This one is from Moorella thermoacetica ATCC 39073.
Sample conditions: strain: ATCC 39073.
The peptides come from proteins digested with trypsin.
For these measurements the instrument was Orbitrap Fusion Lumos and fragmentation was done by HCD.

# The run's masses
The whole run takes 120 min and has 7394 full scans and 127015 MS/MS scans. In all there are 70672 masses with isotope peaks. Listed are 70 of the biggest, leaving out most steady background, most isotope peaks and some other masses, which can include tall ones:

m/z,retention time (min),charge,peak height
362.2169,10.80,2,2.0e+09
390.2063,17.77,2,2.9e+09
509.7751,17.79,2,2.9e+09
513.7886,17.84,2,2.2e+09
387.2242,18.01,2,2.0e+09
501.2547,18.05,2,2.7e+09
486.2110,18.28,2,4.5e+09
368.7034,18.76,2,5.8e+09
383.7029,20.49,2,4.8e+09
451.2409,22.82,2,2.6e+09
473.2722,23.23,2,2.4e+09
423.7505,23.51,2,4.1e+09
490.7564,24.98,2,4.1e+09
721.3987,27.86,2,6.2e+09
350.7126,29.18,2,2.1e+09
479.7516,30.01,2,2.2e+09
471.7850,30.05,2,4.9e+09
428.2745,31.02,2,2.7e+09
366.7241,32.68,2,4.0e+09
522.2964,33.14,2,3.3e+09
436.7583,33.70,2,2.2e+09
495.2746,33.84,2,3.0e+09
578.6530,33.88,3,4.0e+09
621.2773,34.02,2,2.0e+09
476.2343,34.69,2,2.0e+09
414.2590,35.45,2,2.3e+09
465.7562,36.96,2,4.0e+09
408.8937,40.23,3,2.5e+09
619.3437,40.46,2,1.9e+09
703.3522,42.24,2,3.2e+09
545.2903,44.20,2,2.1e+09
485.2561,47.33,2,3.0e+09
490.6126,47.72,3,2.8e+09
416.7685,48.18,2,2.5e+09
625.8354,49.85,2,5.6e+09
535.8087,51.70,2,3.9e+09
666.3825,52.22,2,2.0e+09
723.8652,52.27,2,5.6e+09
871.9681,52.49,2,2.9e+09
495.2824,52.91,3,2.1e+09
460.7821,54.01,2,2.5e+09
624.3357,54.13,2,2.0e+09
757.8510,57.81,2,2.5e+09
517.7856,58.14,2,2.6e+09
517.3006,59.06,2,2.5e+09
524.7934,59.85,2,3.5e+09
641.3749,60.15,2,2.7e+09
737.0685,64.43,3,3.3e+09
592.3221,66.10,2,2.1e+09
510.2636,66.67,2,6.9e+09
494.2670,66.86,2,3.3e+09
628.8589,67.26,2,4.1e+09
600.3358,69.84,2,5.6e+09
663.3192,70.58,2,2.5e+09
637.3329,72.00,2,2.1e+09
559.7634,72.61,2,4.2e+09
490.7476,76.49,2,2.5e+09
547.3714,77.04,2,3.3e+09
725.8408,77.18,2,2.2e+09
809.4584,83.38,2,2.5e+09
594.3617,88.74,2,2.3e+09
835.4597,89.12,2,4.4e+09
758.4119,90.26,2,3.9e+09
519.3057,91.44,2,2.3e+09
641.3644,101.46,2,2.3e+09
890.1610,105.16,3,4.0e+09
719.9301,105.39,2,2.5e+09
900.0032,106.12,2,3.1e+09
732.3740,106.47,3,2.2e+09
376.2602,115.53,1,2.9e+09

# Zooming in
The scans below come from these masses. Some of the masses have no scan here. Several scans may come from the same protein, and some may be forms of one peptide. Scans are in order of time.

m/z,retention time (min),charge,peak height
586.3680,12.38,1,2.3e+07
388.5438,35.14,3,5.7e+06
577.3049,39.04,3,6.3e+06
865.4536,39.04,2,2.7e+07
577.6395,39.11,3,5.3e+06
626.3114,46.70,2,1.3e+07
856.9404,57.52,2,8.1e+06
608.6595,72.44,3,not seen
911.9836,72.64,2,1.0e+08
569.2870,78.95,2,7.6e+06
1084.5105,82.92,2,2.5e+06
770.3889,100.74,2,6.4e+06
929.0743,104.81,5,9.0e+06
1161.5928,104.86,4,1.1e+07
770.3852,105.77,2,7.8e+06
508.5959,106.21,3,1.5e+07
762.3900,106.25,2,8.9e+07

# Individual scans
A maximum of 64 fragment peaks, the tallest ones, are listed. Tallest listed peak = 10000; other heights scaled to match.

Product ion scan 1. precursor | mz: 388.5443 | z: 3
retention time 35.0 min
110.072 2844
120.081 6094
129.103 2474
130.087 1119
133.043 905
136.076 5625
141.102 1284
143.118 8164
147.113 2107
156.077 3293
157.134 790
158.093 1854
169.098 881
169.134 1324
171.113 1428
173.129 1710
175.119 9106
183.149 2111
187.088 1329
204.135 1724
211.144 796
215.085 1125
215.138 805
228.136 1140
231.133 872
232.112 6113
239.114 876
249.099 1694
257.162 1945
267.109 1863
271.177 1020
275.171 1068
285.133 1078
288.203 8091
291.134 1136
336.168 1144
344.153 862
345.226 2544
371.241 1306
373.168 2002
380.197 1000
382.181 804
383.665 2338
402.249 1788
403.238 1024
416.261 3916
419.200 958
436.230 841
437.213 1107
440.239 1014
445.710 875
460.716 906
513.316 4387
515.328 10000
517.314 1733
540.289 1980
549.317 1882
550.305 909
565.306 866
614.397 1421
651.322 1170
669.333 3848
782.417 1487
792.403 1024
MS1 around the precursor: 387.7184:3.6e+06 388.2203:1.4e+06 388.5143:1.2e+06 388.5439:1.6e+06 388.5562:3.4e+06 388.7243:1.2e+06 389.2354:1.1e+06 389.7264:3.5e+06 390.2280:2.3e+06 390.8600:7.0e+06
Sequence: GINPLEHDIR (0.99)
Matched peaks:
110.072 2844 [Imm-H]
120.081 6094 [unassigned]
129.103 2474 [unassigned]
130.087 1119 [unassigned]
133.043 905 [unassigned]
136.076 5625 [unassigned]
141.102 1284 [unassigned]
143.118 8164 [a2]
147.113 2107 [unassigned]
156.077 3293 [unassigned]
157.134 790 [unassigned]
158.093 1854 [y1-NH3]
169.098 881 [unassigned]
169.134 1324 [unassigned]
171.113 1428 [b2]
173.129 1710 [unassigned]
175.119 9106 [y1]
183.149 2111 [unassigned]
187.088 1329 [unassigned]
204.135 1724 [unassigned]
211.144 796 [unassigned]
215.085 1125 [unassigned]
215.138 805 [unassigned]
228.136 1140 [unassigned]
231.133 872 [unassigned]
232.112 6113 [unassigned]
239.114 876 [unassigned]
249.099 1694 [unassigned]
257.162 1945 [a3]
267.109 1863 [unassigned]
271.177 1020 [y2-NH3]
275.171 1068 [unassigned]
285.133 1078 [unassigned]
288.203 8091 [y2]
291.134 1136 [unassigned]
336.168 1144 [unassigned]
344.153 862 [unassigned]
345.226 2544 [unassigned]
371.241 1306 [unassigned]
373.168 2002 [unassigned]
380.197 1000 [unassigned]
382.181 804 [unassigned]
383.665 2338 [unassigned]
402.249 1788 [unassigned]
403.238 1024 [unassigned]
416.261 3916 [unassigned]
419.200 958 [unassigned]
436.230 841 [unassigned]
437.213 1107 [unassigned]
440.239 1014 [y7²⁺]
445.710 875 [unassigned]
460.716 906 [unassigned]
513.316 4387 [unassigned]
515.328 10000 [unassigned]
517.314 1733 [unassigned]
540.289 1980 [y4]
549.317 1882 [unassigned]
550.305 909 [unassigned]
565.306 866 [unassigned]
614.397 1421 [unassigned]
651.322 1170 [y5-H2O]
669.333 3848 [y5]
782.417 1487 [y6]
792.403 1024 [unassigned]

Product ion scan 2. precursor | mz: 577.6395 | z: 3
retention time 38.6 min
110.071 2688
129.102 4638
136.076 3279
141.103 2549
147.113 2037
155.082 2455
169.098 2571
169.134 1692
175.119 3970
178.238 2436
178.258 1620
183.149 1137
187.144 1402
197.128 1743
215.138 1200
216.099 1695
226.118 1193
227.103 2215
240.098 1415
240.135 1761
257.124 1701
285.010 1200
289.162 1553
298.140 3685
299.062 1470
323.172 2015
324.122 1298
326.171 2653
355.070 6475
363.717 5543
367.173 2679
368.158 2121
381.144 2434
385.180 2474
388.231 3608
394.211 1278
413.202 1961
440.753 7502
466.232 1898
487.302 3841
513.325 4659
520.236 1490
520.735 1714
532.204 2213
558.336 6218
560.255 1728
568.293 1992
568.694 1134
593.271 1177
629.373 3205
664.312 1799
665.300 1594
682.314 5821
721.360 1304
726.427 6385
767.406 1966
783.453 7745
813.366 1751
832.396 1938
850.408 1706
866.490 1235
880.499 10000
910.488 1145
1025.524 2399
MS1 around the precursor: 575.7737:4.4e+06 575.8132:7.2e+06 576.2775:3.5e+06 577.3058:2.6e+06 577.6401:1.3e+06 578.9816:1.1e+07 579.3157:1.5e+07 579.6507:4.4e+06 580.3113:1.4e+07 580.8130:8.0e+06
Sequence: QQQPEAPAPGPAAVVGGR with an M+1 precursor (0.99)
Matched peaks:
110.071 2688 [unassigned]
129.102 4638 [unassigned]
136.076 3279 [unassigned]
141.103 2549 [int(AP-CO)]
147.113 2037 [unassigned]
155.082 2455 [int(PG)]
169.098 2571 [int(AP)]
169.134 1692 [unassigned]
175.119 3970 [y1]
178.238 2436 [unassigned]
178.258 1620 [unassigned]
183.149 1137 [unassigned]
187.144 1402 [unassigned]
197.128 1743 [unassigned]
215.138 1200 [unassigned]
216.099 1695 [unassigned]
226.118 1193 [int(QP)]
227.103 2215 [int(PE)]
240.098 1415 [b2-NH3]
240.135 1761 [int(APA)]
257.124 1701 [b2]
285.010 1200 [unassigned]
289.162 1553 [y3]
298.140 3685 [int(PEA)]
299.062 1470 [unassigned]
323.172 2015 [int(PAPG)]
324.122 1298 [unassigned]
326.171 2653 [unassigned]
355.070 6475 [unassigned]
363.717 5543 [y8²⁺]
367.173 2679 [b3-H2O]
368.158 2121 [b3-NH3]
381.144 2434 [unassigned]
385.180 2474 [b3]
388.231 3608 [y4]
394.211 1278 [int(PGPAA)]
413.202 1961 [unassigned]
440.753 7502 [y10²⁺]
466.232 1898 [int(PEAPA)]
487.302 3841 [y5]
513.325 4659 [unassigned]
520.236 1490 [unassigned]
520.735 1714 [unassigned]
532.204 2213 [unassigned]
558.336 6218 [y6]
560.255 1728 [unassigned]
568.293 1992 [unassigned]
568.694 1134 [unassigned]
593.271 1177 [b5-H2O]
629.373 3205 [y7]
664.312 1799 [b6-H2O]
665.300 1594 [unassigned]
682.314 5821 [b6]
721.360 1304 [unassigned]
726.427 6385 [y8]
767.406 1966 [unassigned]
783.453 7745 [y9]
813.366 1751 [unassigned]
832.396 1938 [b8-H2O]
850.408 1706 [b8]
866.490 1235 [unassigned]
880.499 10000 [y10]
910.488 1145 [unassigned]
1025.524 2399 [unassigned]

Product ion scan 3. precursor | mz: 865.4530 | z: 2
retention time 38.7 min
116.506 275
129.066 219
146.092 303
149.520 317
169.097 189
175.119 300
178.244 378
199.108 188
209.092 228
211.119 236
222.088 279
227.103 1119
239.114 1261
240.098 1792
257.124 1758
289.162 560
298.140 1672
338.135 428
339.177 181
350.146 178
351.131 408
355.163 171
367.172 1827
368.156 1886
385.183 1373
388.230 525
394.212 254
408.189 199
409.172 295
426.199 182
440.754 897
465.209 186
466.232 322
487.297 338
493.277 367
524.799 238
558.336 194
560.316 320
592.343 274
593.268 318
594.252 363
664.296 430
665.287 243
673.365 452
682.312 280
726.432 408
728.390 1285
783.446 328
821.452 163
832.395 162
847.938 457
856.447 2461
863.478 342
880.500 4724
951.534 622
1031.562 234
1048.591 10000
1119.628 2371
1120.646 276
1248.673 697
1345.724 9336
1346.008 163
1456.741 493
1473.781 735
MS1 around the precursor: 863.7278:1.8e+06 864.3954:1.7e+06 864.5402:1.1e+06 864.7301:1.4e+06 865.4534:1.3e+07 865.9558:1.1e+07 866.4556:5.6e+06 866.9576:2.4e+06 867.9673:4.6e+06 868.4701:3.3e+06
Sequence: QQQPEAPAPGPAAVVGGR (0.99)
Matched peaks:
116.506 275 [unassigned]
129.066 219 [unassigned]
146.092 303 [unassigned]
149.520 317 [unassigned]
169.097 189 [int(AP)]
175.119 300 [y1]
178.244 378 [unassigned]
199.108 188 [int(PE-CO)]
209.092 228 [int(PE-H2O)]
211.119 236 [unassigned]
222.088 279 [unassigned]
227.103 1119 [int(PE)]
239.114 1261 [b2-H2O]
240.098 1792 [b2-NH3]
257.124 1758 [b2]
289.162 560 [y3]
298.140 1672 [int(PEA)]
338.135 428 [unassigned]
339.177 181 [unassigned]
350.146 178 [unassigned]
351.131 408 [unassigned]
355.163 171 [int(QPE)]
367.172 1827 [b3-H2O]
368.156 1886 [b3-NH3]
385.183 1373 [b3]
388.230 525 [y4]
394.212 254 [int(PGPAA)]
408.189 199 [unassigned]
409.172 295 [unassigned]
426.199 182 [int(QPEA)]
440.754 897 [y10²⁺]
465.209 186 [b4-NH3]
466.232 322 [int(PEAPA)]
487.297 338 [y5]
493.277 367 [int(PGPAAV)]
524.799 238 [y12²⁺]
558.336 194 [y6]
560.316 320 [y13²⁺]
592.343 274 [unassigned]
593.268 318 [b5-H2O]
594.252 363 [b5-NH3]
664.296 430 [unassigned]
665.287 243 [b6-NH3]
673.365 452 [y15²⁺]
682.312 280 [b6]
726.432 408 [y8]
728.390 1285 [y16-H2O²⁺]
783.446 328 [y9]
821.452 163 [unassigned]
832.395 162 [b8-H2O]
847.938 457 [unassigned]
856.447 2461 [parent-H2O²⁺]
863.478 342 [y10-NH3]
880.500 4724 [y10]
951.534 622 [y11]
1031.562 234 [y12-NH3]
1048.591 10000 [y12]
1119.628 2371 [y13]
1120.646 276 [unassigned]
1248.673 697 [y14]
1345.724 9336 [y15]
1346.008 163 [unassigned]
1456.741 493 [unassigned]
1473.781 735 [y16]

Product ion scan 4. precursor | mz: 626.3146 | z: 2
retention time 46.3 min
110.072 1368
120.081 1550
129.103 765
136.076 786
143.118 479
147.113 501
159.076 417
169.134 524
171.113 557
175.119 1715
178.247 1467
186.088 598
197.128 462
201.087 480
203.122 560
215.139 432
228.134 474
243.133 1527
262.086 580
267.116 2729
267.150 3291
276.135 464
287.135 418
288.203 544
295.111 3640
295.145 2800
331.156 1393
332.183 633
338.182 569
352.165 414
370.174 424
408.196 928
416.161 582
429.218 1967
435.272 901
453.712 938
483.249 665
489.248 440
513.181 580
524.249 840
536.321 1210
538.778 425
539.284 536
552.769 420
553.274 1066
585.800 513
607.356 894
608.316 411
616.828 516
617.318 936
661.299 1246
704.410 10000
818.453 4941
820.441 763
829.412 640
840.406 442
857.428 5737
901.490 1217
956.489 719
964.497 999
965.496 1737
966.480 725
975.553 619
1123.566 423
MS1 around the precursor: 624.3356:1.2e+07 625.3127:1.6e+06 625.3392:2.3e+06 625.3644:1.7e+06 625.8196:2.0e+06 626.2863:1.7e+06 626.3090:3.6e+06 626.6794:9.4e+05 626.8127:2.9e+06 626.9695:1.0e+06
Sequence: GAGTM[Oxidation]NPATFLR (0.99)
Matched peaks:
110.072 1368 [unassigned]
120.081 1550 [Imm-F]
129.103 765 [unassigned]
136.076 786 [unassigned]
143.118 479 [unassigned]
147.113 501 [unassigned]
159.076 417 [unassigned]
169.134 524 [unassigned]
171.113 557 [unassigned]
175.119 1715 [y1]
178.247 1467 [unassigned]
186.088 598 [b3]
197.128 462 [unassigned]
201.087 480 [unassigned]
203.122 560 [unassigned]
215.139 432 [unassigned]
228.134 474 [unassigned]
243.133 1527 [unassigned]
262.086 580 [unassigned]
267.116 2729 [unassigned]
267.150 3291 [unassigned]
276.135 464 [unassigned]
287.135 418 [b4]
288.203 544 [y2]
295.111 3640 [unassigned]
295.145 2800 [unassigned]
331.156 1393 [unassigned]
332.183 633 [unassigned]
338.182 569 [unassigned]
352.165 414 [unassigned]
370.174 424 [b5-CH4SO]
408.196 928 [unassigned]
416.161 582 [b5-H2O]
429.218 1967 [unassigned]
435.272 901 [y3]
453.712 938 [unassigned]
483.249 665 [y8²⁺]
489.248 440 [unassigned]
513.181 580 [unassigned]
524.249 840 [unassigned]
536.321 1210 [y4]
538.778 425 [unassigned]
539.284 536 [unassigned]
552.769 420 [unassigned]
553.274 1066 [y10-H2O²⁺]
585.800 513 [unassigned]
607.356 894 [y5]
608.316 411 [unassigned]
616.828 516 [unassigned]
617.318 936 [unassigned]
661.299 1246 [unassigned]
704.410 10000 [y6]
818.453 4941 [y7]
820.441 763 [unassigned]
829.412 640 [unassigned]
840.406 442 [unassigned]
857.428 5737 [unassigned]
901.490 1217 [y8-CH4SO]
956.489 719 [unassigned]
964.497 999 [unassigned]
965.496 1737 [y8]
966.480 725 [unassigned]
975.553 619 [unassigned]
1123.566 423 [y10]

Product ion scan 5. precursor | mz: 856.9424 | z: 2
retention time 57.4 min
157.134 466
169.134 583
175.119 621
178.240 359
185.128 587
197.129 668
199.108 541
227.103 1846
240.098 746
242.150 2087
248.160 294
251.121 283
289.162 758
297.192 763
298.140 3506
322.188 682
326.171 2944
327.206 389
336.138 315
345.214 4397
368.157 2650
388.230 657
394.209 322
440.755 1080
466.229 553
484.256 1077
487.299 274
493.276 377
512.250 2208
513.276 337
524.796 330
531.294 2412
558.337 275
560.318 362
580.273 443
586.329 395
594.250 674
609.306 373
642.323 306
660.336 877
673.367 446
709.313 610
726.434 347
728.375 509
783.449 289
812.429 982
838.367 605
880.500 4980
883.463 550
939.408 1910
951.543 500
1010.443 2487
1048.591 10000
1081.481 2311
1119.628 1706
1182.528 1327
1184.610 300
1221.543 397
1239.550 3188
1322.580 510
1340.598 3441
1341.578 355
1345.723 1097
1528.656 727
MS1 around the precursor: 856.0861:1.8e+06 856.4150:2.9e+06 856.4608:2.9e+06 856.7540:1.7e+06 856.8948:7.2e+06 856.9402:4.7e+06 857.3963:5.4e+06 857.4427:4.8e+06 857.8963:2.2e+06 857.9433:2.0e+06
Against scan 3, the neutral mass is about 17.02 Da lighter. Recurring here: that scan's y10²⁺, y11, y12, y12²⁺, y13, y13²⁺, y15 and y15²⁺. Moved by the same mass: scan 3's b2 to 240.098, b3 to 368.157.
Sequence: [Gln->pyro-Glu]-QQQPEAPAPGPAAVVGGR (0.99)
Matched peaks:
157.134 466 [unassigned]
169.134 583 [unassigned]
175.119 621 [y1]
178.240 359 [unassigned]
185.128 587 [unassigned]
197.129 668 [unassigned]
199.108 541 [unassigned]
227.103 1846 [unassigned]
240.098 746 [b2]
242.150 2087 [unassigned]
248.160 294 [unassigned]
251.121 283 [unassigned]
289.162 758 [y3]
297.192 763 [unassigned]
298.140 3506 [int(PEA)]
322.188 682 [unassigned]
326.171 2944 [unassigned]
327.206 389 [int(AVVG)]
336.138 315 [unassigned]
345.214 4397 [unassigned]
368.157 2650 [b3]
388.230 657 [y4]
394.209 322 [int(PGPAA)]
440.755 1080 [y10²⁺]
466.229 553 [int(PEAPA)]
484.256 1077 [unassigned]
487.299 274 [y5]
493.276 377 [int(PGPAAV)]
512.250 2208 [unassigned]
513.276 337 [unassigned]
524.796 330 [y12²⁺]
531.294 2412 [unassigned]
558.337 275 [y6]
560.318 362 [y13²⁺]
580.273 443 [unassigned]
586.329 395 [unassigned]
594.250 674 [b5]
609.306 373 [unassigned]
642.323 306 [unassigned]
660.336 877 [unassigned]
673.367 446 [y15²⁺]
709.313 610 [unassigned]
726.434 347 [unassigned]
728.375 509 [unassigned]
783.449 289 [y9]
812.429 982 [unassigned]
838.367 605 [unassigned]
880.500 4980 [y10]
883.463 550 [unassigned]
939.408 1910 [unassigned]
951.543 500 [y11]
1010.443 2487 [unassigned]
1048.591 10000 [y12]
1081.481 2311 [unassigned]
1119.628 1706 [y13]
1182.528 1327 [unassigned]
1184.610 300 [unassigned]
1221.543 397 [unassigned]
1239.550 3188 [unassigned]
1322.580 510 [unassigned]
1340.598 3441 [unassigned]
1341.578 355 [unassigned]
1345.723 1097 [y15]
1528.656 727 [unassigned]
Likely also present: LAGMTGTAATEEEEFR (2+, m/z 856.89): b2 185.128, b3 242.150, y2 322.188, y4 580.273, y5 709.313, y7 939.408, y8 1010.443, y9 1081.481, y10 1182.528, y11 1239.550, y12 1340.598, y14 1528.656

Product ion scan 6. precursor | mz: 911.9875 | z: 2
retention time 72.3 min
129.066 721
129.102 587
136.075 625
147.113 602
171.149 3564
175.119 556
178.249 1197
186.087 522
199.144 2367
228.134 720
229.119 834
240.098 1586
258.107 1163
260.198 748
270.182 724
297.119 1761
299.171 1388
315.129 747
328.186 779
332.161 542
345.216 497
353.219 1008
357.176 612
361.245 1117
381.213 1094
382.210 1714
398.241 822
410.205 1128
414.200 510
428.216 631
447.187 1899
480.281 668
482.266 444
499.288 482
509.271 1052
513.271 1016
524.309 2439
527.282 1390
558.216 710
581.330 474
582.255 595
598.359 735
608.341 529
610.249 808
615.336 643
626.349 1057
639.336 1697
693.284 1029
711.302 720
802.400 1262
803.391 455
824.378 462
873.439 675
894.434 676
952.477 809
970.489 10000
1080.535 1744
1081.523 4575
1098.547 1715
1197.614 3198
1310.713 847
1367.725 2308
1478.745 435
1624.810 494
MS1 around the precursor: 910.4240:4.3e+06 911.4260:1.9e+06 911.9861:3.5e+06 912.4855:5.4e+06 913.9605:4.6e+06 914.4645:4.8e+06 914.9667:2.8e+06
Sequence: VVEQGLVQPAYDYTLK (0.99)
Matched peaks:
129.066 721 [unassigned]
129.102 587 [y1-H2O]
136.075 625 [Imm-Y]
147.113 602 [y1]
171.149 3564 [a2]
175.119 556 [unassigned]
178.249 1197 [unassigned]
186.087 522 [int(QG)]
199.144 2367 [b2]
228.134 720 [int(VQ)]
229.119 834 [int(VE)]
240.098 1586 [int(EQ-H2O)]
258.107 1163 [int(EQ)]
260.198 748 [y2]
270.182 724 [int(GLV)]
297.119 1761 [int(EQG-H2O)]
299.171 1388 [int(QGL)]
315.129 747 [int(EQG)]
328.186 779 [b3]
332.161 542 [int(PAY)]
345.216 497 [unassigned]
353.219 1008 [unassigned]
357.176 612 [int(VEQ)]
361.245 1117 [y3]
381.213 1094 [unassigned]
382.210 1714 [unassigned]
398.241 822 [int(QGLV)]
410.205 1128 [unassigned]
414.200 510 [int(VEQG)]
428.216 631 [int(EQGL)]
447.187 1899 [int(PAYD)]
480.281 668 [unassigned]
482.266 444 [unassigned]
499.288 482 [unassigned]
509.271 1052 [unassigned]
513.271 1016 [b5]
524.309 2439 [y4]
527.282 1390 [unassigned]
558.216 710 [unassigned]
581.330 474 [unassigned]
582.255 595 [unassigned]
598.359 735 [a6]
608.341 529 [b6-H2O]
610.249 808 [int(PAYDY)]
615.336 643 [unassigned]
626.349 1057 [b6]
639.336 1697 [y5]
693.284 1029 [unassigned]
711.302 720 [int(PAYDYT)]
802.400 1262 [y6]
803.391 455 [unassigned]
824.378 462 [unassigned]
873.439 675 [y7]
894.434 676 [unassigned]
952.477 809 [y8-H2O]
970.489 10000 [y8]
1080.535 1744 [y9-H2O]
1081.523 4575 [y9-NH3]
1098.547 1715 [y9]
1197.614 3198 [y10]
1310.713 847 [y11]
1367.725 2308 [y12]
1478.745 435 [y13-NH3]
1624.810 494 [y14]

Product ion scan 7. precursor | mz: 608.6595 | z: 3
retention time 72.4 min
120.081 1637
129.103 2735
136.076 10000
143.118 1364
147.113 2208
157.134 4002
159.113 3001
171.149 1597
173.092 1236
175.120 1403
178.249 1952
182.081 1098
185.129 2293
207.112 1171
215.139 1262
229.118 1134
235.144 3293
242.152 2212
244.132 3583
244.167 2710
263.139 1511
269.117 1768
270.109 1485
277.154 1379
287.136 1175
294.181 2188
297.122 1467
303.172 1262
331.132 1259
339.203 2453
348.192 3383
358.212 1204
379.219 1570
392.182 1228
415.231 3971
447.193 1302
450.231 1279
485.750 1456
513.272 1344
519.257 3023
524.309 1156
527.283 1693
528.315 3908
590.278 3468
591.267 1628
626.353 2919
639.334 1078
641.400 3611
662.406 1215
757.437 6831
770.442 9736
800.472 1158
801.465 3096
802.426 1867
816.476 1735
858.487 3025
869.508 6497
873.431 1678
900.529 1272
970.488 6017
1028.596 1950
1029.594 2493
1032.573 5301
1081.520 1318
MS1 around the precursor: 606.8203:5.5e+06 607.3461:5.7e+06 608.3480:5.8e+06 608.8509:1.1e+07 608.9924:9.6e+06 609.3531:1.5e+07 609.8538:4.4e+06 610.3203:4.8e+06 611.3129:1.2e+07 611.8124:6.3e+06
Sequence: VVEQGLVQPAYDYTLK with an M+1 precursor (0.90)
Matched peaks:
120.081 1637 [unassigned]
129.103 2735 [y1-H2O]
136.076 10000 [Imm-Y]
143.118 1364 [unassigned]
147.113 2208 [y1]
157.134 4002 [unassigned]
159.113 3001 [unassigned]
171.149 1597 [a2]
173.092 1236 [unassigned]
175.120 1403 [unassigned]
178.249 1952 [unassigned]
182.081 1098 [unassigned]
185.129 2293 [unassigned]
207.112 1171 [unassigned]
215.139 1262 [unassigned]
229.118 1134 [unassigned]
235.144 3293 [unassigned]
242.152 2212 [unassigned]
244.132 3583 [unassigned]
244.167 2710 [unassigned]
263.139 1511 [unassigned]
269.117 1768 [unassigned]
270.109 1485 [unassigned]
277.154 1379 [unassigned]
287.136 1175 [unassigned]
294.181 2188 [unassigned]
297.122 1467 [unassigned]
303.172 1262 [unassigned]
331.132 1259 [unassigned]
339.203 2453 [unassigned]
348.192 3383 [unassigned]
358.212 1204 [unassigned]
379.219 1570 [unassigned]
392.182 1228 [unassigned]
415.231 3971 [unassigned]
447.193 1302 [unassigned]
450.231 1279 [unassigned]
485.750 1456 [y8²⁺]
513.272 1344 [b5]
519.257 3023 [unassigned]
524.309 1156 [y4]
527.283 1693 [unassigned]
528.315 3908 [unassigned]
590.278 3468 [unassigned]
591.267 1628 [unassigned]
626.353 2919 [b6]
639.334 1078 [y5]
641.400 3611 [unassigned]
662.406 1215 [unassigned]
757.437 6831 [unassigned]
770.442 9736 [unassigned]
800.472 1158 [unassigned]
801.465 3096 [unassigned]
802.426 1867 [unassigned]
816.476 1735 [unassigned]
858.487 3025 [unassigned]
869.508 6497 [unassigned]
873.431 1678 [y7]
900.529 1272 [unassigned]
970.488 6017 [y8]
1028.596 1950 [unassigned]
1029.594 2493 [unassigned]
1032.573 5301 [unassigned]
1081.520 1318 [y9-NH3]

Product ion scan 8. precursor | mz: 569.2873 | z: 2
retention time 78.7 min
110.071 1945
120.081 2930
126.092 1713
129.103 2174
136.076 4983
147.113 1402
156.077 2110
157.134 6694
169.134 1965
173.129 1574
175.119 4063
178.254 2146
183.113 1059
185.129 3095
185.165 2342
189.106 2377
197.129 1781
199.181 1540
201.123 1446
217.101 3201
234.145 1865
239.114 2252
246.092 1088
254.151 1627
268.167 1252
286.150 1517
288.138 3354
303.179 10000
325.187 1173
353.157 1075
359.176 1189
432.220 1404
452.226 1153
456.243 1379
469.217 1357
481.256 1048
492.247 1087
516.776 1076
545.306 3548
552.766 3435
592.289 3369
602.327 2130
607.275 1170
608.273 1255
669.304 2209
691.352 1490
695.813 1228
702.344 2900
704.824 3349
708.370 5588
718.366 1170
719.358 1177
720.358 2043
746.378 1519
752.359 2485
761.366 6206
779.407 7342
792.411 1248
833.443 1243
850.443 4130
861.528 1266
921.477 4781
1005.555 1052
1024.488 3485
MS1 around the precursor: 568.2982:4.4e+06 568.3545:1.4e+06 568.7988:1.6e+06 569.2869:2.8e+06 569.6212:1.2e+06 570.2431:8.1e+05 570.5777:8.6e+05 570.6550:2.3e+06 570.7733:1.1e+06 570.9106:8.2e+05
Sequence: LCAAAYLEQR (0.99)
Matched peaks:
110.071 1945 [unassigned]
120.081 2930 [unassigned]
126.092 1713 [unassigned]
129.103 2174 [unassigned]
136.076 4983 [Imm-Y]
147.113 1402 [unassigned]
156.077 2110 [unassigned]
157.134 6694 [unassigned]
169.134 1965 [unassigned]
173.129 1574 [unassigned]
175.119 4063 [y1]
178.254 2146 [unassigned]
183.113 1059 [unassigned]
185.129 3095 [unassigned]
185.165 2342 [unassigned]
189.106 2377 [a2]
197.129 1781 [unassigned]
199.181 1540 [unassigned]
201.123 1446 [unassigned]
217.101 3201 [b2]
234.145 1865 [unassigned]
239.114 2252 [unassigned]
246.092 1088 [int(CAA)]
254.151 1627 [unassigned]
268.167 1252 [unassigned]
286.150 1517 [y2-NH3]
288.138 3354 [b3]
303.179 10000 [y2]
325.187 1173 [unassigned]
353.157 1075 [unassigned]
359.176 1189 [b4]
432.220 1404 [y3]
452.226 1153 [unassigned]
456.243 1379 [unassigned]
469.217 1357 [unassigned]
481.256 1048 [unassigned]
492.247 1087 [unassigned]
516.776 1076 [unassigned]
545.306 3548 [y4]
552.766 3435 [unassigned]
592.289 3369 [unassigned]
602.327 2130 [unassigned]
607.275 1170 [unassigned]
608.273 1255 [unassigned]
669.304 2209 [unassigned]
691.352 1490 [unassigned]
695.813 1228 [unassigned]
702.344 2900 [unassigned]
704.824 3349 [unassigned]
708.370 5588 [y5]
718.366 1170 [unassigned]
719.358 1177 [unassigned]
720.358 2043 [unassigned]
746.378 1519 [unassigned]
752.359 2485 [unassigned]
761.366 6206 [unassigned]
779.407 7342 [y6]
792.411 1248 [unassigned]
833.443 1243 [unassigned]
850.443 4130 [y7]
861.528 1266 [unassigned]
921.477 4781 [y8]
1005.555 1052 [unassigned]
1024.488 3485 [y9]

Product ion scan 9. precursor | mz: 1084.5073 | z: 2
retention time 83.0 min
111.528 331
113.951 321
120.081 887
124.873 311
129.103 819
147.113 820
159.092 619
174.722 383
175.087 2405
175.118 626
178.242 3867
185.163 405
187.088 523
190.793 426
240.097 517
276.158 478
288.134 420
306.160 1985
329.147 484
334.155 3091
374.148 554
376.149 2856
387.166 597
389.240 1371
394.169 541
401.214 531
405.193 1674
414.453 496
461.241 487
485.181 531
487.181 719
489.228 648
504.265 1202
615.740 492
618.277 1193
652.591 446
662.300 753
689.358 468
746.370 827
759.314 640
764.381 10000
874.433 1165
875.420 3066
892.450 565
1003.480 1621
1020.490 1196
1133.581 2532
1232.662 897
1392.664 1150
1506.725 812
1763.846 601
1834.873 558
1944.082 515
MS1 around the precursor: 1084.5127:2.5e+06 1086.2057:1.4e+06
Sequence: FWAEQNC[Carbamidomethyl]VIQQPYDLEK (0.99)
Matched peaks:
111.528 331 [unassigned]
113.951 321 [unassigned]
120.081 887 [Imm-F]
124.873 311 [unassigned]
129.103 819 [y1-H2O]
147.113 820 [y1]
159.092 619 [Imm-W]
174.722 383 [unassigned]
175.087 2405 [unassigned]
175.118 626 [unassigned]
178.242 3867 [unassigned]
185.163 405 [unassigned]
187.088 523 [unassigned]
190.793 426 [unassigned]
240.097 517 [unassigned]
276.158 478 [y2]
288.134 420 [unassigned]
306.160 1985 [a2]
329.147 484 [int(AEQ)]
334.155 3091 [b2]
374.148 554 [int(NC[Carbamidomethyl]V)]
376.149 2856 [int(PYD)]
387.166 597 [int(WAE)]
389.240 1371 [y3]
394.169 541 [unassigned]
401.214 531 [unassigned]
405.193 1674 [b3]
414.453 496 [unassigned]
461.241 487 [unassigned]
485.181 531 [unassigned]
487.181 719 [unassigned]
489.228 648 [unassigned]
504.265 1202 [y4]
615.740 492 [unassigned]
618.277 1193 [int(PYDLE)]
652.591 446 [unassigned]
662.300 753 [b5]
689.358 468 [unassigned]
746.370 827 [y6-H2O]
759.314 640 [b6-NH3]
764.381 10000 [y6]
874.433 1165 [y7-H2O]
875.420 3066 [y7-NH3]
892.450 565 [y7]
1003.480 1621 [y8-NH3]
1020.490 1196 [y8]
1133.581 2532 [y9]
1232.662 897 [y10]
1392.664 1150 [y11]
1506.725 812 [y12]
1763.846 601 [y14]
1834.873 558 [y15]
1944.082 515 [unassigned]

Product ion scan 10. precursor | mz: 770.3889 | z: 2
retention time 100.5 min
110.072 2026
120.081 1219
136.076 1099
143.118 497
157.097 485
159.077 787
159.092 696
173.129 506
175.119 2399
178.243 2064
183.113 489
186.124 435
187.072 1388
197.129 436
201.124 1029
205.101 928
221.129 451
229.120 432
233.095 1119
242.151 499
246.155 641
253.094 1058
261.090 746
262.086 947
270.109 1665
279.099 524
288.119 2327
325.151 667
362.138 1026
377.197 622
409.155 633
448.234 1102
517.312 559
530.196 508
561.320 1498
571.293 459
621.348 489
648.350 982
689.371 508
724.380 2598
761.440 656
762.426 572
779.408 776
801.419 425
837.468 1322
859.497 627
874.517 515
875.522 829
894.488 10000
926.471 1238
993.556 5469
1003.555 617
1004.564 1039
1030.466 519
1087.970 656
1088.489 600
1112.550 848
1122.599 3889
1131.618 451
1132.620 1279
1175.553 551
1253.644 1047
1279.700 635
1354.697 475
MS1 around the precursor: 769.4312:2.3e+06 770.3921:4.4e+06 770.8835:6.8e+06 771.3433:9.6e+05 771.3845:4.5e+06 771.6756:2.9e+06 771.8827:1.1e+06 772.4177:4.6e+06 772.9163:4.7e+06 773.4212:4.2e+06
Sequence: M[Oxidation]NFQELIMTLQR (0.90)
Matched peaks:
110.072 2026 [unassigned]
120.081 1219 [Imm-F]
136.076 1099 [unassigned]
143.118 497 [unassigned]
157.097 485 [unassigned]
159.077 787 [unassigned]
159.092 696 [unassigned]
173.129 506 [unassigned]
175.119 2399 [y1]
178.243 2064 [unassigned]
183.113 489 [unassigned]
186.124 435 [unassigned]
187.072 1388 [unassigned]
197.129 436 [unassigned]
201.124 1029 [unassigned]
205.101 928 [unassigned]
221.129 451 [unassigned]
229.120 432 [unassigned]
233.095 1119 [unassigned]
242.151 499 [unassigned]
246.155 641 [unassigned]
253.094 1058 [unassigned]
261.090 746 [unassigned]
262.086 947 [b2]
270.109 1665 [unassigned]
279.099 524 [unassigned]
288.119 2327 [unassigned]
325.151 667 [unassigned]
362.138 1026 [unassigned]
377.197 622 [unassigned]
409.155 633 [b3]
448.234 1102 [unassigned]
517.312 559 [y4]
530.196 508 [unassigned]
561.320 1498 [unassigned]
571.293 459 [unassigned]
621.348 489 [unassigned]
648.350 982 [y5]
689.371 508 [unassigned]
724.380 2598 [unassigned]
761.440 656 [y6]
762.426 572 [unassigned]
779.408 776 [unassigned]
801.419 425 [unassigned]
837.468 1322 [unassigned]
859.497 627 [unassigned]
874.517 515 [y7]
875.522 829 [unassigned]
894.488 10000 [unassigned]
926.471 1238 [unassigned]
993.556 5469 [unassigned]
1003.555 617 [y8]
1004.564 1039 [unassigned]
1030.466 519 [unassigned]
1087.970 656 [unassigned]
1088.489 600 [unassigned]
1112.550 848 [unassigned]
1122.599 3889 [unassigned]
1131.618 451 [y9]
1132.620 1279 [unassigned]
1175.553 551 [unassigned]
1253.644 1047 [unassigned]
1279.700 635 [unassigned]
1354.697 475 [unassigned]
Likely also present: GETMEVGLYLAMAR (2+, m/z 770.87): b2 187.072, y2 246.155, b3 288.119, y3 377.197, y4 448.234, y5 561.320, y6 724.380, y7 837.468, y8 894.488, y9 993.556, y10 1122.599, y11 1253.644

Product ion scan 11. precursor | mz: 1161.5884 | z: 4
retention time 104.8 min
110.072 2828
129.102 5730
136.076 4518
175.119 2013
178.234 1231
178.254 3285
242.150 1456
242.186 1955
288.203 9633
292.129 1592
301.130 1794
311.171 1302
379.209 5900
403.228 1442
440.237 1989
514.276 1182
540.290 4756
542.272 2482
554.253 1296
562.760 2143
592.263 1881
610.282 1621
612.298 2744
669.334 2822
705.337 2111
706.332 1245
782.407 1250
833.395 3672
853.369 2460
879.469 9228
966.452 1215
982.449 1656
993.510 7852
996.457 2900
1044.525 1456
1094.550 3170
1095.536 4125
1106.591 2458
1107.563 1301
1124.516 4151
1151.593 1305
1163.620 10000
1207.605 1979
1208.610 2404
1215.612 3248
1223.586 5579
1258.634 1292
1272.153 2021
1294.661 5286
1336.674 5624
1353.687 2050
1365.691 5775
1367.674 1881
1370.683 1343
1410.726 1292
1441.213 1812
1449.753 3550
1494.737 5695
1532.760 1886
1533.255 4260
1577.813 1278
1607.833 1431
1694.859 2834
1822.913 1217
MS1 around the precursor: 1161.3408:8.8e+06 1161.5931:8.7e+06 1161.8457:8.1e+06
Sequence: LQHYYQYQVILKPSPDNVQDLYLQSLEAMGINPLEHDIR with an M+2 precursor (0.50); LQHYYQYQVILKPSPDNVQDLYLQ[Deamidated]SLEAMGINPLEHDIR with an M+1 precursor (0.35); LQHYYQYQVILKPSPDN[Deamidated]VQDLYLQSLEAMGINPLEHDIR with an M+1 precursor (0.10)
Matched peaks (top candidate):
110.072 2828 [Imm-H]
129.102 5730 [unassigned]
136.076 4518 [Imm-Y]
175.119 2013 [y1]
178.234 1231 [unassigned]
178.254 3285 [unassigned]
242.150 1456 [b2]
242.186 1955 [int(LK)]
288.203 9633 [y2]
292.129 1592 [int(YQ)]
301.130 1794 [int(HY)]
311.171 1302 [unassigned]
379.209 5900 [b3]
403.228 1442 [y3]
440.237 1989 [y7²⁺]
514.276 1182 [a4]
540.290 4756 [y4]
542.272 2482 [b4]
554.253 1296 [b8-NH3²⁺]
562.760 2143 [b8²⁺]
592.263 1881 [unassigned]
610.282 1621 [int(PSPDNV)]
612.298 2744 [b9²⁺]
669.334 2822 [y5]
705.337 2111 [b5]
706.332 1245 [unassigned]
782.407 1250 [y6]
833.395 3672 [b6]
853.369 2460 [unassigned]
879.469 9228 [y7]
966.452 1215 [unassigned]
982.449 1656 [unassigned]
993.510 7852 [y8]
996.457 2900 [b7]
1044.525 1456 [b17²⁺]
1094.550 3170 [unassigned]
1095.536 4125 [unassigned]
1106.591 2458 [y9]
1107.563 1301 [unassigned]
1124.516 4151 [b8]
1151.593 1305 [unassigned]
1163.620 10000 [y10]
1207.605 1979 [unassigned]
1208.610 2404 [unassigned]
1215.612 3248 [b20²⁺]
1223.586 5579 [b9]
1258.634 1292 [unassigned]
1272.153 2021 [b21²⁺]
1294.661 5286 [y11]
1336.674 5624 [b10]
1353.687 2050 [b22²⁺]
1365.691 5775 [y12]
1367.674 1881 [unassigned]
1370.683 1343 [unassigned]
1410.726 1292 [unassigned]
1441.213 1812 [unassigned]
1449.753 3550 [b11]
1494.737 5695 [y13]
1532.760 1886 [y27²⁺]
1533.255 4260 [y27²⁺ M+1]
1577.813 1278 [unassigned]
1607.833 1431 [y14]
1694.859 2834 [y15]
1822.913 1217 [y16]

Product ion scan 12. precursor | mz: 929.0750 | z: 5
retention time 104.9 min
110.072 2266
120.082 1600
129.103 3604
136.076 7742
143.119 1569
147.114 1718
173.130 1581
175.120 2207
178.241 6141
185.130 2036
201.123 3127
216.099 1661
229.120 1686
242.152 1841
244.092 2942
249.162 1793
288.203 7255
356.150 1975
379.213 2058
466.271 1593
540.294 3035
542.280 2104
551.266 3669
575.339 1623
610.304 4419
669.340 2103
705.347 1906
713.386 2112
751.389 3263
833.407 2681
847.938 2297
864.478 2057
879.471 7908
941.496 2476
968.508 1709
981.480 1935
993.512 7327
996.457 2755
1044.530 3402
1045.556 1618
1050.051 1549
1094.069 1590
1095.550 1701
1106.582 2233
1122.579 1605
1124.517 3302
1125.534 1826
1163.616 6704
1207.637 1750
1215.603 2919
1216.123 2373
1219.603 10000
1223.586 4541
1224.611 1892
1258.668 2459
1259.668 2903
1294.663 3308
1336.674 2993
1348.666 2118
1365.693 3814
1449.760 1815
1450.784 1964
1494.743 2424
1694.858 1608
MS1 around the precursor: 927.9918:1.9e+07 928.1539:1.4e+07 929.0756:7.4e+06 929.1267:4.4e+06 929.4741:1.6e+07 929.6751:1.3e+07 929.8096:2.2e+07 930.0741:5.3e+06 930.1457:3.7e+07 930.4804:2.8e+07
Against scan 1, this peptide measures about 3477.73 Da heavier. The peaks in common include scan 1's y1, y2, y4 and y5.
Sequence: LQHYYQYQVILKPSPDNVQDLYLQSLEAMGINPLEHDIR (0.99)
Matched peaks:
110.072 2266 [Imm-H]
120.082 1600 [unassigned]
129.103 3604 [unassigned]
136.076 7742 [Imm-Y]
143.119 1569 [unassigned]
147.114 1718 [unassigned]
173.130 1581 [int(SL-CO)]
175.120 2207 [y1]
178.241 6141 [unassigned]
185.130 2036 [unassigned]
201.123 3127 [int(SL)]
216.099 1661 [int(QS)]
229.120 1686 [int(DL)]
242.152 1841 [b2]
244.092 2942 [int(QD)]
249.162 1793 [unassigned]
288.203 7255 [y2]
356.150 1975 [unassigned]
379.213 2058 [b3]
466.271 1593 [unassigned]
540.294 3035 [y4]
542.280 2104 [b4]
551.266 3669 [unassigned]
575.339 1623 [unassigned]
610.304 4419 [unassigned]
669.340 2103 [y5]
705.347 1906 [b5]
713.386 2112 [unassigned]
751.389 3263 [unassigned]
833.407 2681 [b6]
847.938 2297 [y15²⁺]
864.478 2057 [unassigned]
879.471 7908 [y7]
941.496 2476 [unassigned]
968.508 1709 [y17²⁺]
981.480 1935 [unassigned]
993.512 7327 [y8]
996.457 2755 [b7]
1044.530 3402 [b17²⁺]
1045.556 1618 [unassigned]
1050.051 1549 [y18²⁺]
1094.069 1590 [b18²⁺]
1095.550 1701 [unassigned]
1106.582 2233 [y9]
1122.579 1605 [unassigned]
1124.517 3302 [b8]
1125.534 1826 [unassigned]
1163.616 6704 [y10]
1207.637 1750 [unassigned]
1215.603 2919 [b20²⁺]
1216.123 2373 [unassigned]
1219.603 10000 [y21-NH3²⁺]
1223.586 4541 [b9]
1224.611 1892 [unassigned]
1258.668 2459 [unassigned]
1259.668 2903 [unassigned]
1294.663 3308 [y11]
1336.674 2993 [b10]
1348.666 2118 [y12-NH3]
1365.693 3814 [y12]
1449.760 1815 [b11]
1450.784 1964 [unassigned]
1494.743 2424 [y13]
1694.858 1608 [y15]
Likely also present: IAAGDTLAIDLSQGLEPEEITVTDTSK (3+, m/z 929.82): y1 147.114, b2 185.130, y5 551.266, b8 713.386, y7 751.389, b10 941.496

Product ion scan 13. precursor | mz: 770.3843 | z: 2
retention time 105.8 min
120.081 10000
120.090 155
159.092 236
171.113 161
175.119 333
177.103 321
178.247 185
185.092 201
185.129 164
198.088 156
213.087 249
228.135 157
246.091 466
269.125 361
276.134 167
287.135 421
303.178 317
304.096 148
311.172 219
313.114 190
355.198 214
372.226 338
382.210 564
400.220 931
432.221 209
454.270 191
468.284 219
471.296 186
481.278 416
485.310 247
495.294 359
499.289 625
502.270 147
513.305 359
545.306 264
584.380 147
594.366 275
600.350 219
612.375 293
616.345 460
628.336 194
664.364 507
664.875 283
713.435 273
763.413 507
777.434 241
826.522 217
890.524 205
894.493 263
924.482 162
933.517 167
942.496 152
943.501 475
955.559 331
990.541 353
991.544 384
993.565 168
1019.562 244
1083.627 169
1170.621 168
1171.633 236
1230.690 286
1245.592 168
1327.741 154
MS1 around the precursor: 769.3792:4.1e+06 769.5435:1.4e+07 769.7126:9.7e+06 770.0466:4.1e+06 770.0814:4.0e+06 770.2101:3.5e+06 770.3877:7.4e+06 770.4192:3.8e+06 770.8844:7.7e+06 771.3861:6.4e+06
Sequence: MNFQELIM[Oxidation]TLQR (0.98)
Matched peaks:
120.081 10000 [Imm-F]
120.090 155 [unassigned]
159.092 236 [unassigned]
171.113 161 [unassigned]
175.119 333 [y1]
177.103 321 [unassigned]
178.247 185 [unassigned]
185.092 201 [unassigned]
185.129 164 [unassigned]
198.088 156 [unassigned]
213.087 249 [unassigned]
228.135 157 [unassigned]
246.091 466 [b2]
269.125 361 [unassigned]
276.134 167 [int(FQ)]
287.135 421 [unassigned]
303.178 317 [y2]
304.096 148 [unassigned]
311.172 219 [unassigned]
313.114 190 [unassigned]
355.198 214 [unassigned]
372.226 338 [unassigned]
382.210 564 [unassigned]
400.220 931 [unassigned]
432.221 209 [unassigned]
454.270 191 [unassigned]
468.284 219 [unassigned]
471.296 186 [unassigned]
481.278 416 [unassigned]
485.310 247 [unassigned]
495.294 359 [unassigned]
499.289 625 [unassigned]
502.270 147 [unassigned]
513.305 359 [unassigned]
545.306 264 [unassigned]
584.380 147 [unassigned]
594.366 275 [unassigned]
600.350 219 [y5-CH4SO]
612.375 293 [unassigned]
616.345 460 [unassigned]
628.336 194 [unassigned]
664.364 507 [unassigned]
664.875 283 [unassigned]
713.435 273 [y6-CH4SO]
763.413 507 [unassigned]
777.434 241 [y6]
826.522 217 [y7-CH4SO]
890.524 205 [y7]
894.493 263 [unassigned]
924.482 162 [unassigned]
933.517 167 [unassigned]
942.496 152 [unassigned]
943.501 475 [unassigned]
955.559 331 [y8-CH4SO]
990.541 353 [unassigned]
991.544 384 [unassigned]
993.565 168 [unassigned]
1019.562 244 [y8]
1083.627 169 [y9-CH4SO]
1170.621 168 [unassigned]
1171.633 236 [unassigned]
1230.690 286 [y10-CH4SO]
1245.592 168 [unassigned]
1327.741 154 [unassigned]
Likely also present: TFRPGVLGDLGGFGGLFALEAGR (3+, m/z 769.75): y4 432.221, y5 545.306, y6 616.345, y7 763.413, y9 933.517, b9 943.501, y10 990.541

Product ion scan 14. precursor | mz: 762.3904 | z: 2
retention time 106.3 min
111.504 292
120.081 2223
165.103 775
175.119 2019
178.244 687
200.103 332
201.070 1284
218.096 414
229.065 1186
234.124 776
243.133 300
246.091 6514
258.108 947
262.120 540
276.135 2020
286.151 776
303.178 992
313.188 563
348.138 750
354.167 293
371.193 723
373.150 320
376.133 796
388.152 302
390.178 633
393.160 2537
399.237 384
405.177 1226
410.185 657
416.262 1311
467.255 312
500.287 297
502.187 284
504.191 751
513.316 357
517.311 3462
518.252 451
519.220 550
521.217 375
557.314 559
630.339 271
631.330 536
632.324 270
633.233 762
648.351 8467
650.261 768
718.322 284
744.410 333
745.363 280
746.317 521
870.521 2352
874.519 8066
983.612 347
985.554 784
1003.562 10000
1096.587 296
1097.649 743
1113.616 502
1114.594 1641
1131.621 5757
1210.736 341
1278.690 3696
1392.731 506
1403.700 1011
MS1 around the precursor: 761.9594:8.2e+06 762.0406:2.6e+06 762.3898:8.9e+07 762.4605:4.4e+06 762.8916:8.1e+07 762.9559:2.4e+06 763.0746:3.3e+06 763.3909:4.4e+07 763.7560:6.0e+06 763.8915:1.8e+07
Relative to scan 13, the neutral mass is about 15.99 Da lighter. The peaks in common include scan 13's b2, y1 and y2. Moved by the same mass: scan 13's y7 to 874.519, y8 to 1003.562.
Sequence: MNFQELIMTLQR (0.99)
Matched peaks:
111.504 292 [unassigned]
120.081 2223 [Imm-F]
165.103 775 [unassigned]
175.119 2019 [y1]
178.244 687 [unassigned]
200.103 332 [unassigned]
201.070 1284 [unassigned]
218.096 414 [a2]
229.065 1186 [b2-NH3]
234.124 776 [int(NF-CO)]
243.133 300 [int(EL)]
246.091 6514 [b2]
258.108 947 [int(QE)]
262.120 540 [int(NF)]
276.135 2020 [int(FQ)]
286.151 776 [y2-NH3]
303.178 992 [y2]
313.188 563 [unassigned]
348.138 750 [unassigned]
354.167 293 [unassigned]
371.193 723 [int(QEL)]
373.150 320 [unassigned]
376.133 796 [b3-NH3]
388.152 302 [unassigned]
390.178 633 [int(NFQ)]
393.160 2537 [b3]
399.237 384 [y3-NH3]
405.177 1226 [int(FQE)]
410.185 657 [unassigned]
416.262 1311 [y3]
467.255 312 [unassigned]
500.287 297 [y4-NH3]
502.187 284 [unassigned]
504.191 751 [b4-NH3]
513.316 357 [unassigned]
517.311 3462 [y4]
518.252 451 [unassigned]
519.220 550 [int(NFQE)]
521.217 375 [b4]
557.314 559 [y9-H2O²⁺]
630.339 271 [y5-H2O]
631.330 536 [y5-NH3]
632.324 270 [unassigned]
633.233 762 [b5-NH3]
648.351 8467 [y5]
650.261 768 [b5]
718.322 284 [unassigned]
744.410 333 [y6-NH3]
745.363 280 [unassigned]
746.317 521 [b6-NH3]
870.521 2352 [unassigned]
874.519 8066 [y7]
983.612 347 [unassigned]
985.554 784 [y8-H2O]
1003.562 10000 [y8]
1096.587 296 [unassigned]
1097.649 743 [unassigned]
1113.616 502 [y9-H2O]
1114.594 1641 [y9-NH3]
1131.621 5757 [y9]
1210.736 341 [unassigned]
1278.690 3696 [y10]
1392.731 506 [y11]
1403.700 1011 [unassigned]
Likely also present: QALLNLPFLPAGLR (2+, m/z 761.96): b2 200.103, b3 313.188, y5 513.316, y8 870.521, y9 983.612, y10 1097.649, y11 1210.736

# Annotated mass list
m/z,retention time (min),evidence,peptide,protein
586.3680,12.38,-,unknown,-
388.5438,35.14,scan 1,GINPLEHDIR,glyQ
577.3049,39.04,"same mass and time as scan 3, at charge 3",QQQPEAPAPGPAAVVGGR,glyQ
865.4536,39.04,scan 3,QQQPEAPAPGPAAVVGGR,glyQ
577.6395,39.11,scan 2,QQQPEAPAPGPAAVVGGR with an M+1 precursor,glyQ
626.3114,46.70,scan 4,GAGTM[Oxidation]NPATFLR,glyQ
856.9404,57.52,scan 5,[Gln->pyro-Glu]-QQQPEAPAPGPAAVVGGR,glyQ
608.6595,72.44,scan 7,VVEQGLVQPAYDYTLK with an M+1 precursor,glyQ
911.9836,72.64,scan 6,VVEQGLVQPAYDYTLK,glyQ
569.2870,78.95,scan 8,LCAAAYLEQR,glyQ
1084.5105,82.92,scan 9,FWAEQNC[Carbamidomethyl]VIQQPYDLEK,glyQ
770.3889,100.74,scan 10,M[Oxidation]NFQELIMTLQR,glyQ
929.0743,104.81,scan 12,LQHYYQYQVILKPSPDNVQDLYLQSLEAMGINPLEHDIR,glyQ
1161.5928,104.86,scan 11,LQHYYQYQVILKPSPDNVQDLYLQSLEAMGINPLEHDIR with an M+2 precursor (uncertain),glyQ
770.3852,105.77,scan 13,MNFQELIM[Oxidation]TLQR,glyQ
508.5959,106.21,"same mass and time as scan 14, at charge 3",MNFQELIMTLQR,glyQ
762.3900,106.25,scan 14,MNFQELIMTLQR,glyQ

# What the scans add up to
- Scans 1, 2, 3, 4, 5, 6, 7, 8, 9, 10, 11, 12, 13 and 14: 8 peptides of Glycine--tRNA ligase alpha subunit (glyQ, Q2RKV6). These scans cover residues 1-41, 71-109, 223-238, 270-279 and 291-308 of its 319 residues.